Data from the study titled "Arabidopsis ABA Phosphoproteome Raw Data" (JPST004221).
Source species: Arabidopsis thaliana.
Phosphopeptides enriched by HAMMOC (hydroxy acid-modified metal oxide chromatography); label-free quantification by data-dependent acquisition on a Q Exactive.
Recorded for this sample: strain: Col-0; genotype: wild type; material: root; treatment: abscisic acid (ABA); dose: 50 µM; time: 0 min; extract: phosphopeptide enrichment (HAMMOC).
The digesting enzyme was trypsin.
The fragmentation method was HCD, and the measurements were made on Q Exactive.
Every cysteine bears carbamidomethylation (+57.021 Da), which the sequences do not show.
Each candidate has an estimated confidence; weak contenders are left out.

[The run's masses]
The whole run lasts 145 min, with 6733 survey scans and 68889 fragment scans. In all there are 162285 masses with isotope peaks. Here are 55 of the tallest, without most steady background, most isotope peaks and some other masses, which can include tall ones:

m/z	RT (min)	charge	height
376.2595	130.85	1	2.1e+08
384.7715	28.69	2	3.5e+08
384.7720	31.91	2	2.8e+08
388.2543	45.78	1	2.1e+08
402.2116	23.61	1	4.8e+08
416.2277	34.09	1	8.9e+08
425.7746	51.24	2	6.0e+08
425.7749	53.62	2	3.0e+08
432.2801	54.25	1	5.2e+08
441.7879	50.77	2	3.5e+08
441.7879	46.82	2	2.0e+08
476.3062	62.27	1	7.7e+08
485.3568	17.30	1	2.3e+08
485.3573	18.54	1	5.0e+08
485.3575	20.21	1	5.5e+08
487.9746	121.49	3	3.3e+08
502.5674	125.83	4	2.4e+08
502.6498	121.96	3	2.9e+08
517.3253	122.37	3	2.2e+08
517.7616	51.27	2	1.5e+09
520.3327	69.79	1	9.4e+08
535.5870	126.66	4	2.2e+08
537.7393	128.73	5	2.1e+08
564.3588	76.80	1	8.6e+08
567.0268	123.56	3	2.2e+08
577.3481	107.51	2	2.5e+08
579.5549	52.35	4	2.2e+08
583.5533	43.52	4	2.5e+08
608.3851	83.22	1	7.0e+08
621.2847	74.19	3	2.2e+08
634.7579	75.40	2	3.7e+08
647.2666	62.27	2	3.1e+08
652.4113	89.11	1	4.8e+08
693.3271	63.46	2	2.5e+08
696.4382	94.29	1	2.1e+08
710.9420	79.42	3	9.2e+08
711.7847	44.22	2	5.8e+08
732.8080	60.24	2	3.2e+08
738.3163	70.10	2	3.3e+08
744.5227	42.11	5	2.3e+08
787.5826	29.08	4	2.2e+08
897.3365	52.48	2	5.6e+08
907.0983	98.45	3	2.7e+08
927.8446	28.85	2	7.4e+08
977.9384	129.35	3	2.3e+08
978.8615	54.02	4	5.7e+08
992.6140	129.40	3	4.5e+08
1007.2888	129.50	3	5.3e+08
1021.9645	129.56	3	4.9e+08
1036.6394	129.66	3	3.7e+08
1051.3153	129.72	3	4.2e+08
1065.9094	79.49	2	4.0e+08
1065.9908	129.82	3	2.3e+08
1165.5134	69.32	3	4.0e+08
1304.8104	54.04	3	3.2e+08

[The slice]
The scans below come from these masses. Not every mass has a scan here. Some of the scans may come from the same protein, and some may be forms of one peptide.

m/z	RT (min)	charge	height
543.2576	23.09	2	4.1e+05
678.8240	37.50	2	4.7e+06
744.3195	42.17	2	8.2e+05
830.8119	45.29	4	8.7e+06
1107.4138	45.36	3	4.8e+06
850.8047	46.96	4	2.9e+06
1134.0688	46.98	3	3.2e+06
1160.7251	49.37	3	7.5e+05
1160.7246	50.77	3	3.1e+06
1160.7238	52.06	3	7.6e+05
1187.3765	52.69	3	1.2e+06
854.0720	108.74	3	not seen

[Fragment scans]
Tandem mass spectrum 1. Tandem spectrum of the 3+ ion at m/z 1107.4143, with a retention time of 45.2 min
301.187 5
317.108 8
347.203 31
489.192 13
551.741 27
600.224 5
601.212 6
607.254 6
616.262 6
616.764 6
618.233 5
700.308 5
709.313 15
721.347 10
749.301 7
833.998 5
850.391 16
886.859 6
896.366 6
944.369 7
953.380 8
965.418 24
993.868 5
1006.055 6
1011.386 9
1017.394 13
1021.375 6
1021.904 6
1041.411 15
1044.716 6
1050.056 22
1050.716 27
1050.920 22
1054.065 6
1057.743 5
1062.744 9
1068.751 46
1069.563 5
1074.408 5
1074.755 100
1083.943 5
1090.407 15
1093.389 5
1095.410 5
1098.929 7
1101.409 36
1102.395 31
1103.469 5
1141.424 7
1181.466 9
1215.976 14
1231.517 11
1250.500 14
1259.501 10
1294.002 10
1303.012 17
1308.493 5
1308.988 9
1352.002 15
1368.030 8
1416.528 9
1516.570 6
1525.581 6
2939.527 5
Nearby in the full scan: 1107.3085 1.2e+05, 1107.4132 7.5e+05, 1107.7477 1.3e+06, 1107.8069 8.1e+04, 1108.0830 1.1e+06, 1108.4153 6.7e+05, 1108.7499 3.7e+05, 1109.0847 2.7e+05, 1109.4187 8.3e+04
Putative IDs:
1. TASNDESSSFDGHDEEDS(ph)VEHDESTADTAR	0.99
From: Exocyst complex component SEC8 (SEC8, Q93YU5)
Interpreted peaks:
  317.11 internal-SND
  347.20 y(3)
  489.19 b(5)
  551.74 y(10)(2+)
  600.22 b(6)-18
  601.21 b(6)-17
  607.25 y(11)-18(2+)
  616.26 y(11)(2+)
  616.76 y(11)(2+) iso1
  618.23 b(6)
  700.31 y(13)-98(2+)
  721.35 y(7)
  749.30 y(13)(2+)
  850.39 y(8)
  886.86 y(16)-98(2+)
  944.37 y(17)-98(2+)
  965.42 y(9)
  1041.41 y(19)-98(2+)
  1050.06 y(28)(3+)
  1074.76 parent-98(3+)
  1090.41 y(19)(2+)
  1098.93 y(20)-98(2+)
  1101.41 parent-18(3+)
  1141.42 b(11)
  1215.98 y(22)-98(2+)
  1231.52 y(11)
  1259.50 y(23)-98(2+)
  1303.01 y(24)-98(2+)
  1308.49 y(23)(2+)
  1308.99 y(23)(2+) iso1
  1352.00 y(24)(2+)
  1416.53 y(25)(2+)
  1525.58 y(28)-98(2+)

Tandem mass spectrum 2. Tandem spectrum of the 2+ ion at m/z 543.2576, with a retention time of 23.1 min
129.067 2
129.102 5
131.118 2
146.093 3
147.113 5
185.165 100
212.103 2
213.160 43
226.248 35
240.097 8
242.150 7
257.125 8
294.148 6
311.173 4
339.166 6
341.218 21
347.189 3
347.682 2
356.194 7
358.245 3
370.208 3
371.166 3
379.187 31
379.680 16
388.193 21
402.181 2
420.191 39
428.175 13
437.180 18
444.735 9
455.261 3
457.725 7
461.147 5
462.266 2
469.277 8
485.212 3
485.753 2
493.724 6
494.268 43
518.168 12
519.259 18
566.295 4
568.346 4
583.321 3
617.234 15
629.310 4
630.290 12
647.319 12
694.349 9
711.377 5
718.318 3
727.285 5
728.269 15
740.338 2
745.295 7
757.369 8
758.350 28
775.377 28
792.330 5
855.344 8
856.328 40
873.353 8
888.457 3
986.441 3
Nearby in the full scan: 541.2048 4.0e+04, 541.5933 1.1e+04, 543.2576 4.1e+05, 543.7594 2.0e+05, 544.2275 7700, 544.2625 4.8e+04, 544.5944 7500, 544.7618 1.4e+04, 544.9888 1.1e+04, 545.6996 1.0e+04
Putative IDs:
1. VIQQVGS(ph)M(ox)K	0.99
From: Probable disease resistance protein At4g33300 (At4g33300, Q9SZA7)
Interpreted peaks:
  129.10 y(1)-18
  147.11 y(1)
  185.17 a(2)
  213.16 b(2)
  242.15 internal-IQ
  257.13 internal-QQ
  294.15 y(2)
  341.22 b(3)
  356.19 internal-QQV
  370.21 internal-IQQ
  388.19 y(7)-98(2+)
  420.19 y(4)-98
  428.18 y(7)-18(2+)
  437.18 y(7)(2+)
  444.74 y(8)-98(2+)
  461.15 y(3)
  469.28 b(4)
  485.21 y(8)-17(2+)
  493.72 y(8)(2+)
  494.27 parent-98(2+)
  518.17 y(4)
  519.26 y(5)-98
  568.35 b(5)
  617.23 y(5)
  647.32 y(6)-98
  727.29 y(6)-18
  728.27 y(6)-17
  745.30 y(6)
  775.38 y(7)-98
  855.34 y(7)-18
  856.33 y(7)-17
  873.35 y(7)
  888.46 y(8)-98
  986.44 y(8)

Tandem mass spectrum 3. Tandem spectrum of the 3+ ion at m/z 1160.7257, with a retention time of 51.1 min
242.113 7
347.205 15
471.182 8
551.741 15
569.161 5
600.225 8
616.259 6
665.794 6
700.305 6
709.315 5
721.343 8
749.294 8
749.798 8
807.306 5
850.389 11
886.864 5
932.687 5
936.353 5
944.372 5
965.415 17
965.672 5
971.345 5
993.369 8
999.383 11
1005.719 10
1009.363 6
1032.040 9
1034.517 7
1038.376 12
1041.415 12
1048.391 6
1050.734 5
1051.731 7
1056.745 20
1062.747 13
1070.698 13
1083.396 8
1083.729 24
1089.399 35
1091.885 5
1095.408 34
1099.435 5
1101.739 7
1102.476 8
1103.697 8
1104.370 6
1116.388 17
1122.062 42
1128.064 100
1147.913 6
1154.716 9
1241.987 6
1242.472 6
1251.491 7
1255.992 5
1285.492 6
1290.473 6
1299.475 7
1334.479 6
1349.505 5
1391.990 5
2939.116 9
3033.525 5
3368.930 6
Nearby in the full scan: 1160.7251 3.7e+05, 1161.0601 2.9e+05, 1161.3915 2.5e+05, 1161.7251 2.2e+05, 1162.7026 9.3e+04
Putative IDs:
1. TAS(ph)NDESS(ph)SFDGHDEEDS(ph)VEHDESTADTAR	0.35
2. TAS(ph)NDESSS(ph)FDGHDEEDS(ph)VEHDESTADTAR	0.30
3. T(ph)ASNDESS(ph)SFDGHDEEDS(ph)VEHDESTADTAR	0.15
4. T(ph)ASNDESSS(ph)FDGHDEEDS(ph)VEHDESTADTAR	0.15
From: Exocyst complex component SEC8 (SEC8, Q93YU5)
Interpreted peaks (top candidate):
  242.11 b(3)-98
  347.21 y(3)
  471.18 b(5)-98
  551.74 y(10)(2+)
  569.16 b(5)
  600.23 b(6)-98
  616.26 y(11)(2+)
  665.79 y(12)(2+)
  700.31 y(13)-98(2+)
  721.34 y(7)
  749.29 y(13)(2+)
  749.80 y(13)(2+) iso1
  850.39 y(8)
  886.86 y(16)-98(2+)
  944.37 y(17)-98(2+)
  965.42 y(9)
  993.37 y(17)(2+)
  1041.42 y(19)-98(2+)
  1102.48 y(10)
  1128.06 parent-98(3+)
  1147.91 y(20)(2+)
  1154.72 parent-18(3+)
  1299.48 y(23)-98(2+)
  1391.99 y(24)(2+)

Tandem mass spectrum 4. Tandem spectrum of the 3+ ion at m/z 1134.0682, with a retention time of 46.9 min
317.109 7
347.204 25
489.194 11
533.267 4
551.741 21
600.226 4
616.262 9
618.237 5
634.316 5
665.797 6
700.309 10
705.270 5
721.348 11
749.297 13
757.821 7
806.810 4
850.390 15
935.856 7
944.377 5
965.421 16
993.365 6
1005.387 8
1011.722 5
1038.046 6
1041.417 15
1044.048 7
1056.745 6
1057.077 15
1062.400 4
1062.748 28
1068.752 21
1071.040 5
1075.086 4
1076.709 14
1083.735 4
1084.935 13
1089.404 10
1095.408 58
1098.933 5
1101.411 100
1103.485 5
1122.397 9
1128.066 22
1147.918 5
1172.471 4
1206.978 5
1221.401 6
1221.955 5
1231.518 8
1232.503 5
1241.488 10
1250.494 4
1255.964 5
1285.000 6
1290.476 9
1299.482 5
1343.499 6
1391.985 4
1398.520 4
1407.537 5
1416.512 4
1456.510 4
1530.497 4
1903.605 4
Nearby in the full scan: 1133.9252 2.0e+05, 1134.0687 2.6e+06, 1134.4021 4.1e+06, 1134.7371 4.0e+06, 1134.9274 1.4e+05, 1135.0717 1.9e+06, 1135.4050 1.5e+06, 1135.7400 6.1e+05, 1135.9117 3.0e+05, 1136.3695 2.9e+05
Compared with scan 1, the neutral mass is about 79.96 Da heavier. Recurring here: that scan's y(3), y(7), y(8), y(9), y(10)(2+), y(11), y(11)(2+) and y(13)(2+). Moved by the same mass, divided by the ion's charge: scan 1's b(11) to 1221.40, y(24)(2+) to 1391.99, y(25)(2+) to 1456.51, y(28)(3+) to 1076.71.
Putative IDs:
1. TASNDESSS(ph)FDGHDEEDS(ph)VEHDESTADTAR	0.90
2. TASNDESS(ph)SFDGHDEEDS(ph)VEHDESTADTAR	0.10
From: Exocyst complex component SEC8 (SEC8, Q93YU5)
Interpreted peaks (top candidate):
  317.11 internal-SND
  347.20 y(3)
  489.19 b(5)
  533.27 y(5)
  551.74 y(10)(2+)
  600.23 b(6)-18
  616.26 y(11)(2+)
  618.24 b(6)
  634.32 y(6)
  665.80 y(12)(2+)
  700.31 y(13)-98(2+)
  705.27 b(7)
  721.35 y(7)
  749.30 y(13)(2+)
  757.82 y(14)-98(2+)
  806.81 y(14)(2+)
  850.39 y(8)
  935.86 y(16)(2+)
  944.38 y(17)-98(2+)
  965.42 y(9)
  993.37 y(17)(2+)
  1041.42 y(19)-98(2+)
  1076.71 y(28)(3+)
  1098.93 y(20)-98(2+)
  1101.41 parent-98(3+)
  1128.07 parent-18(3+)
  1147.92 y(20)(2+)
  1172.47 y(21)-98(2+)
  1221.40 b(11)
  1231.52 y(11)
  1255.96 y(22)-98(2+)
  1299.48 y(23)-98(2+)
  1391.99 y(24)(2+)
  1456.51 y(25)(2+)
  1530.50 b(14)
  1903.61 b(17)

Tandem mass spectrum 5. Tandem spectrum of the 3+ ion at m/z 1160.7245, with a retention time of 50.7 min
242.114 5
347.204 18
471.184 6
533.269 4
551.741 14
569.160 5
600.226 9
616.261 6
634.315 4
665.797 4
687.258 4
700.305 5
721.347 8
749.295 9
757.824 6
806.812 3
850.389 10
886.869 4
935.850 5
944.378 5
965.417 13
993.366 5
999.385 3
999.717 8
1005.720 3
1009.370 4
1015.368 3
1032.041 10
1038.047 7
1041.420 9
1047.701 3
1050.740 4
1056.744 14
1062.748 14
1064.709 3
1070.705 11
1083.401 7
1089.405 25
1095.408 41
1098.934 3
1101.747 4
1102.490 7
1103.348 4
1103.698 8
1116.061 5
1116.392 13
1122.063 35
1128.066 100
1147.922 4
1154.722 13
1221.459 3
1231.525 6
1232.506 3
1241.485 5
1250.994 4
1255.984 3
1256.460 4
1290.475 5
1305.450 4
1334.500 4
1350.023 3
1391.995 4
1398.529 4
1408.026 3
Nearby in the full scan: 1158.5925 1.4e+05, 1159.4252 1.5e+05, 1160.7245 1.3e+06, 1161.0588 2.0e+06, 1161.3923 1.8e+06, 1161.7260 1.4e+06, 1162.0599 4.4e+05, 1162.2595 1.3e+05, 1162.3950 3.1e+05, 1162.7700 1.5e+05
Putative IDs:
1. TAS(ph)NDESSS(ph)FDGHDEEDS(ph)VEHDESTADTAR	0.45
2. TAS(ph)NDESS(ph)SFDGHDEEDS(ph)VEHDESTADTAR	0.25
3. T(ph)ASNDESSS(ph)FDGHDEEDS(ph)VEHDESTADTAR	0.15
4. T(ph)ASNDESS(ph)SFDGHDEEDS(ph)VEHDESTADTAR	0.05
From: Exocyst complex component SEC8 (SEC8, Q93YU5)
Interpreted peaks (top candidate):
  242.11 b(3)-98
  347.20 y(3)
  471.18 b(5)-98
  533.27 y(5)
  551.74 y(10)(2+)
  569.16 b(5)
  600.23 b(6)-98
  616.26 y(11)(2+)
  634.32 y(6)
  665.80 y(12)(2+)
  687.26 b(7)-98
  700.31 y(13)-98(2+)
  721.35 y(7)
  749.30 y(13)(2+)
  757.82 y(14)-98(2+)
  806.81 y(14)(2+)
  850.39 y(8)
  886.87 y(16)-98(2+)
  935.85 y(16)(2+)
  944.38 y(17)-98(2+)
  965.42 y(9)
  993.37 y(17)(2+)
  1041.42 y(19)-98(2+)
  1047.70 y(27)(3+)
  1098.93 y(20)-98(2+)
  1128.07 parent-98(3+)
  1147.92 y(20)(2+)
  1154.72 parent-18(3+)
  1221.46 y(21)(2+)
  1231.53 y(11)
  1392.00 y(24)(2+)

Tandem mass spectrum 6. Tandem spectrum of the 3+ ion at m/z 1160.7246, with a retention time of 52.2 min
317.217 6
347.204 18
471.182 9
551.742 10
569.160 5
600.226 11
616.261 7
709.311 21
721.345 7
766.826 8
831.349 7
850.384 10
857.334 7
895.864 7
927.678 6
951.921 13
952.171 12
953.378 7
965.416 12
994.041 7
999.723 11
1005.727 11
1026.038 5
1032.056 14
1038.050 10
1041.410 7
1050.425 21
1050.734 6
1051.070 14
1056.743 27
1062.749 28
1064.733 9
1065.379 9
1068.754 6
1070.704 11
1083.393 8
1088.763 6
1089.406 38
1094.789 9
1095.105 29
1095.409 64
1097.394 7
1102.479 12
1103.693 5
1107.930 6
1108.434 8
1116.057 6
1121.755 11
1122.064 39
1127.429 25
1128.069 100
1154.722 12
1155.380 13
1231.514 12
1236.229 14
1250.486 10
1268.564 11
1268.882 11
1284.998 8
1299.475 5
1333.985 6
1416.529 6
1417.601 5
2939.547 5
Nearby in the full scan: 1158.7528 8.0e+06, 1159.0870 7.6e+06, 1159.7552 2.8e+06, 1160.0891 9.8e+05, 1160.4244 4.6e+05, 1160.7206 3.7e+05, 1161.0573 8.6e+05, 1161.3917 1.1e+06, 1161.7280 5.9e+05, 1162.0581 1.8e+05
Relative to scan 4, this peptide measures about 79.97 Da heavier. Shared peaks include scan 4's y(3), y(7), y(8), y(9), y(10)(2+), y(11) and y(11)(2+). Moved by the same mass: scan 4's b(5) to 569.16.
Putative IDs:
1. TAS(ph)NDESS(ph)S(ph)FDGHDEEDSVEHDESTADTAR	0.55
2. T(ph)ASNDESS(ph)S(ph)FDGHDEEDSVEHDESTADTAR	0.20
3. TAS(ph)NDES(ph)S(ph)SFDGHDEEDSVEHDESTADTAR	0.10
4. TAS(ph)NDES(ph)SS(ph)FDGHDEEDSVEHDESTADTAR	0.05
From: Exocyst complex component SEC8 (SEC8, Q93YU5)
Interpreted peaks (top candidate):
  347.20 y(3)
  471.18 b(5)-98
  551.74 y(10)(2+)
  569.16 b(5)
  600.23 b(6)-98
  616.26 y(11)(2+)
  709.31 y(13)(2+)
  721.35 y(7)
  766.83 y(14)(2+)
  831.35 y(15)(2+)
  850.38 y(8)
  895.86 y(16)(2+)
  953.38 y(17)(2+)
  965.42 y(9)
  1041.41 y(19)-18(2+)
  1050.43 y(19)(2+)
  1102.48 y(10)
  1107.93 y(20)(2+)
  1108.43 y(20)(2+) iso1
  1128.07 parent-98(3+)
  1154.72 parent-18(3+)
  1231.51 y(11)
  1299.48 y(23)-98(2+)
  1417.60 y(13)

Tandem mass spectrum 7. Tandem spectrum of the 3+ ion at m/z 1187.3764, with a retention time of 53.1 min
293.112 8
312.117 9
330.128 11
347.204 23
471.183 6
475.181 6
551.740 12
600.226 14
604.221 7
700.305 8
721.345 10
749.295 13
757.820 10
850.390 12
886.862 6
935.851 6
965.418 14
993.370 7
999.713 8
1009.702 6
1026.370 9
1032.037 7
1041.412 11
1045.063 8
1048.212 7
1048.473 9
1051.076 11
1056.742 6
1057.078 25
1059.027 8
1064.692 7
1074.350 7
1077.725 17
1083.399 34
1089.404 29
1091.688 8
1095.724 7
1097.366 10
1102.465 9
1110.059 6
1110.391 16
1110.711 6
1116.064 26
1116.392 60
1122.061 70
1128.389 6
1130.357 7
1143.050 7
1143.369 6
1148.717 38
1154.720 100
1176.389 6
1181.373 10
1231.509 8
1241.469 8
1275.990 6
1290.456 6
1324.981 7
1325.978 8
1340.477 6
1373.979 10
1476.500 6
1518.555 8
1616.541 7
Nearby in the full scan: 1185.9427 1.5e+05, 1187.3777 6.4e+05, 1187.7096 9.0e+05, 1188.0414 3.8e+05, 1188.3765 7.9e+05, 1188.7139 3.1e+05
Putative IDs:
1. TAS(ph)NDESS(ph)S(ph)FDGHDEEDS(ph)VEHDESTADTAR	0.15
2. TAS(ph)NDES(ph)S(ph)SFDGHDEEDS(ph)VEHDESTADTAR	0.15
3. T(ph)ASNDESS(ph)S(ph)FDGHDEEDS(ph)VEHDESTADTAR	0.15
4. T(ph)ASNDES(ph)S(ph)SFDGHDEEDS(ph)VEHDESTADTAR	0.15
From: Exocyst complex component SEC8 (SEC8, Q93YU5), if the peptide is right
Interpreted peaks (top candidate):
  347.20 y(3)
  471.18 b(5)-98
  551.74 y(10)(2+)
  600.23 b(6)-98
  700.31 y(13)-98(2+)
  721.35 y(7)
  749.30 y(13)(2+)
  757.82 y(14)-98(2+)
  850.39 y(8)
  886.86 y(16)-98(2+)
  935.85 y(16)(2+)
  965.42 y(9)
  993.37 y(17)(2+)
  1041.41 y(19)-98(2+)
  1074.35 y(27)(3+)
  1102.47 y(10)
  1154.72 parent-98(3+)
  1181.37 parent-18(3+)
  1231.51 y(11)

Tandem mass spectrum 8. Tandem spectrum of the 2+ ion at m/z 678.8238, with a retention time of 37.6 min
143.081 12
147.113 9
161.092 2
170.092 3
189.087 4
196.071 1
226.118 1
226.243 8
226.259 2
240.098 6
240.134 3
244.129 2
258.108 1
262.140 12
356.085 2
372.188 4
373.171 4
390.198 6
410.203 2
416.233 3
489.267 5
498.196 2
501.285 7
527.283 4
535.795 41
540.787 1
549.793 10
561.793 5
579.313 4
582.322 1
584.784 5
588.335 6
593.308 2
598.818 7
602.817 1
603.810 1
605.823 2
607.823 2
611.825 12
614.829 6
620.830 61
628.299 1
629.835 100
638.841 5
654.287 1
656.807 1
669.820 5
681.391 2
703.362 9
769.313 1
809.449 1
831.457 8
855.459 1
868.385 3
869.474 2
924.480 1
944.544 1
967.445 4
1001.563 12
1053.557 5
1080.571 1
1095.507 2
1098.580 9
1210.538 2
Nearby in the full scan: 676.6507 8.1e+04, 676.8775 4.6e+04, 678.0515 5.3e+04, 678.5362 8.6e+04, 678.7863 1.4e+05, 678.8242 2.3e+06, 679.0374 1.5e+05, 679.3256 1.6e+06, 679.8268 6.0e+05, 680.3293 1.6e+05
Putative IDs:
1. TSS(ph)GLKDVVQDK	0.99
From: BEACH domain-containing protein B (BCHB, F4I9T0)
Interpreted peaks:
  147.11 y(1)
  161.09 a(2)
  189.09 b(2)
  244.13 y(2)-18
  258.11 b(3)-98
  262.14 y(2)
  356.09 b(3)
  372.19 y(3)-18
  373.17 y(3)-17
  390.20 y(3)
  416.23 y(7)(2+)
  489.27 y(4)
  501.29 y(9)(2+)
  535.80 y(10)-98(2+)
  579.31 y(11)-98(2+)
  584.78 y(10)(2+)
  588.34 y(5)
  628.30 y(11)(2+)
  629.84 parent-98(2+)
  654.29 b(6)
  669.82 parent-18(2+)
  703.36 y(6)
  769.31 b(7)
  831.46 y(7)
  868.39 b(8)
  869.47 b(9)-98
  944.54 y(8)
  967.45 b(9)
  1001.56 y(9)
  1095.51 b(10)
  1210.54 b(11)

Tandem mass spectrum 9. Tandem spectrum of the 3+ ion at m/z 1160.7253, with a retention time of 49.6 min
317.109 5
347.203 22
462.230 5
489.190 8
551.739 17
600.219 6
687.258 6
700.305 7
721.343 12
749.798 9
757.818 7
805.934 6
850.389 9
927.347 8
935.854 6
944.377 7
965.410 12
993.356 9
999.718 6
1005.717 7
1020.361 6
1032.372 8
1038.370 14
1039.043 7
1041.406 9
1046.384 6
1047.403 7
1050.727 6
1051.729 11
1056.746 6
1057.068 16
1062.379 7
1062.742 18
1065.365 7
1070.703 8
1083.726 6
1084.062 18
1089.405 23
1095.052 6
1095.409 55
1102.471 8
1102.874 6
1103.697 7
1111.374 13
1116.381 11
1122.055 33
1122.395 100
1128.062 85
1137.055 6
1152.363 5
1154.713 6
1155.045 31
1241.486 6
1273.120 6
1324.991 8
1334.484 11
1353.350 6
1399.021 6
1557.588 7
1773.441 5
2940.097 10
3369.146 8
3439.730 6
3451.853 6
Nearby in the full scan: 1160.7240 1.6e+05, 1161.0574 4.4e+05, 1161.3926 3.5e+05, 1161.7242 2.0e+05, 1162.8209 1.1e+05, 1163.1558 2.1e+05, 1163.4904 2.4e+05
Putative IDs:
1. TASNDES(ph)SS(ph)FDGHDEEDS(ph)VEHDESTADTAR	0.30
2. TASNDES(ph)S(ph)SFDGHDEEDS(ph)VEHDESTADTAR	0.30
3. TASNDESS(ph)S(ph)FDGHDEEDS(ph)VEHDESTADTAR	0.25
From: Exocyst complex component SEC8 (SEC8, Q93YU5), if the peptide is right
Interpreted peaks (top candidate):
  317.11 internal-SND
  347.20 y(3)
  462.23 y(4)
  489.19 b(5)
  551.74 y(10)(2+)
  600.22 b(6)-18
  687.26 b(7)-98
  700.31 y(13)-98(2+)
  721.34 y(7)
  757.82 y(14)-98(2+)
  850.39 y(8)
  927.35 y(16)-17(2+)
  935.85 y(16)(2+)
  944.38 y(17)-98(2+)
  965.41 y(9)
  993.36 y(17)(2+)
  1041.41 y(19)-98(2+)
  1102.47 y(10)
  1128.06 parent-98(3+)
  1154.71 parent-18(3+)
  1155.05 parent-17(3+)

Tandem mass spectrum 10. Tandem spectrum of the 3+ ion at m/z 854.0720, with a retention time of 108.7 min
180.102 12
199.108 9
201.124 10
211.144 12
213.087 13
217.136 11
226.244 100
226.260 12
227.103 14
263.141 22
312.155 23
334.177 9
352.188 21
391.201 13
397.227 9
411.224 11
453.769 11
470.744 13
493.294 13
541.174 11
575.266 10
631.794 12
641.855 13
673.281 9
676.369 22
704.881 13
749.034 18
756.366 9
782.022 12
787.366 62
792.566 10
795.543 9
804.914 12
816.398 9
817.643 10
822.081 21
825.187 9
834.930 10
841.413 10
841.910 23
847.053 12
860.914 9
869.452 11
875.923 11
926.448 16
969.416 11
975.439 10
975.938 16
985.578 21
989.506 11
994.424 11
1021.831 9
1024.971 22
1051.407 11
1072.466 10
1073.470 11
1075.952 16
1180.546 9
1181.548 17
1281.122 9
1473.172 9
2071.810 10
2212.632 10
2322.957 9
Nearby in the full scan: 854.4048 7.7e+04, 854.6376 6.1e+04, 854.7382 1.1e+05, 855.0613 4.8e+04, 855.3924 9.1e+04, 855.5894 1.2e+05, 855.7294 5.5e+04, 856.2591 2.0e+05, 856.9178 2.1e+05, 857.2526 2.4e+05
Putative IDs:
1. SLPDVVTS(ph)PTQGLISVEEDNHSR	0.90
From: Protein FAR-RED ELONGATED HYPOCOTYL 3 (FHY3, Q9LIE5)
Interpreted peaks:
  201.12 b(2)
  787.37 y(21)(3+)
  841.41 y(15)(2+)
  875.92 y(16)-98(2+)
  926.45 y(17)-98(2+)
  975.44 y(17)(2+)
  975.94 y(17)(2+) iso1
  1024.97 y(18)(2+)
  1072.47 y(9)
  1073.47 y(9) iso1
  1180.55 y(21)(2+)

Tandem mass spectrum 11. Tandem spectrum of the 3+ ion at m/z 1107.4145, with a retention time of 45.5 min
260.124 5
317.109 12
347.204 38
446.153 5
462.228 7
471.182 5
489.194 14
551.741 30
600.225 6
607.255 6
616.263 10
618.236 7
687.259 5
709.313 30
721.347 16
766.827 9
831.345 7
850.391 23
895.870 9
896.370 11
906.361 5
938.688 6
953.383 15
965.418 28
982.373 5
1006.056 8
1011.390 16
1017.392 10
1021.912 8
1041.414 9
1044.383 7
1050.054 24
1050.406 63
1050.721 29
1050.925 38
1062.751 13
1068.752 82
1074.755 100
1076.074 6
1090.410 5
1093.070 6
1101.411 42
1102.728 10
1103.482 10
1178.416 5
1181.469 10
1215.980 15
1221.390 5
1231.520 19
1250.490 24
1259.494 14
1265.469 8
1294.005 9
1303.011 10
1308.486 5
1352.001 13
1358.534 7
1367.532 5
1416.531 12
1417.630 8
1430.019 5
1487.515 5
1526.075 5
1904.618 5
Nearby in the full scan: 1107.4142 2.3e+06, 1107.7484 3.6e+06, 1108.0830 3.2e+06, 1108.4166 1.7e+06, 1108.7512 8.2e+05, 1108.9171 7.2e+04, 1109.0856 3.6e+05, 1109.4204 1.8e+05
Same precursor as scan 1 and at about the same time. A modification may sit on another residue here, which would move the fragments between the two sites. The peaks in common include scan 1's y(9), y(10)(2+), y(11), y(11)(2+), y(23)(2+), y(24)(2+), y(25)(2+) and y(28)(3+).
Putative IDs:
1. TASNDESSS(ph)FDGHDEEDSVEHDESTADTAR	0.95
From: Exocyst complex component SEC8 (SEC8, Q93YU5)
Interpreted peaks:
  260.12 b(3)
  317.11 internal-SND
  347.20 y(3)
  446.15 internal-SNDE
  462.23 y(4)
  471.18 b(5)-18
  489.19 b(5)
  551.74 y(10)(2+)
  600.23 b(6)-18
  607.26 y(11)-18(2+)
  616.26 y(11)(2+)
  618.24 b(6)
  687.26 b(7)-18
  709.31 y(13)(2+)
  721.35 y(7)
  766.83 y(14)(2+)
  831.35 y(15)(2+)
  850.39 y(8)
  895.87 y(16)(2+)
  896.37 y(16)(2+) iso1
  953.38 y(17)(2+)
  965.42 y(9)
  1021.91 y(18)(2+)
  1041.41 y(19)-18(2+)
  1050.05 y(28)(3+)
  1074.76 parent-98(3+)
  1101.41 parent-18(3+)
  1178.42 b(21)(2+)
  1181.47 y(21)(2+)
  1215.98 y(22)-98(2+)
  1221.39 b(11)
  1231.52 y(11)
  1259.49 y(23)-98(2+)
  1303.01 y(24)-98(2+)
  1308.49 y(23)(2+)
  1352.00 y(24)(2+)
  1367.53 y(25)-98(2+)
  1416.53 y(25)(2+)
  1417.63 y(13)
  1487.52 b(27)(2+)

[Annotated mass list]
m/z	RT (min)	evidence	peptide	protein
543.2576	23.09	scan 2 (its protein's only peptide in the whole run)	VIQQVGS(ph)M(ox)K	At4g33300 (rests on one peptide)
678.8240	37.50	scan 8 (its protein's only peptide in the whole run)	TSS(ph)GLKDVVQDK	BCHB (rests on one peptide)
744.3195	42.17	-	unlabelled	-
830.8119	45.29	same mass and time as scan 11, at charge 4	TASNDESSS(ph)FDGHDEEDSVEHDESTADTAR	SEC8
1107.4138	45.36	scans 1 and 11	TASNDESSSFDGHDEEDS(ph)VEHDESTADTAR	SEC8
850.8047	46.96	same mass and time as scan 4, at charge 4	TASNDESSS(ph)FDGHDEEDS(ph)VEHDESTADTAR (site uncertain)	SEC8
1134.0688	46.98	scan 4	TASNDESSS(ph)FDGHDEEDS(ph)VEHDESTADTAR (site uncertain)	SEC8
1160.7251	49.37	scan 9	TASNDES(ph)SS(ph)FDGHDEEDS(ph)VEHDESTADTAR (only a guess)	SEC8, if the peptide is right
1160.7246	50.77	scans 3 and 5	TAS(ph)NDESSS(ph)FDGHDEEDS(ph)VEHDESTADTAR (site uncertain)	SEC8
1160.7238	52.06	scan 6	TAS(ph)NDESS(ph)S(ph)FDGHDEEDSVEHDESTADTAR (site uncertain)	SEC8
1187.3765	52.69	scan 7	TAS(ph)NDESS(ph)S(ph)FDGHDEEDS(ph)VEHDESTADTAR (only a guess)	SEC8, if the peptide is right
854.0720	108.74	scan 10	SLPDVVTS(ph)PTQGLISVEEDNHSR	FHY3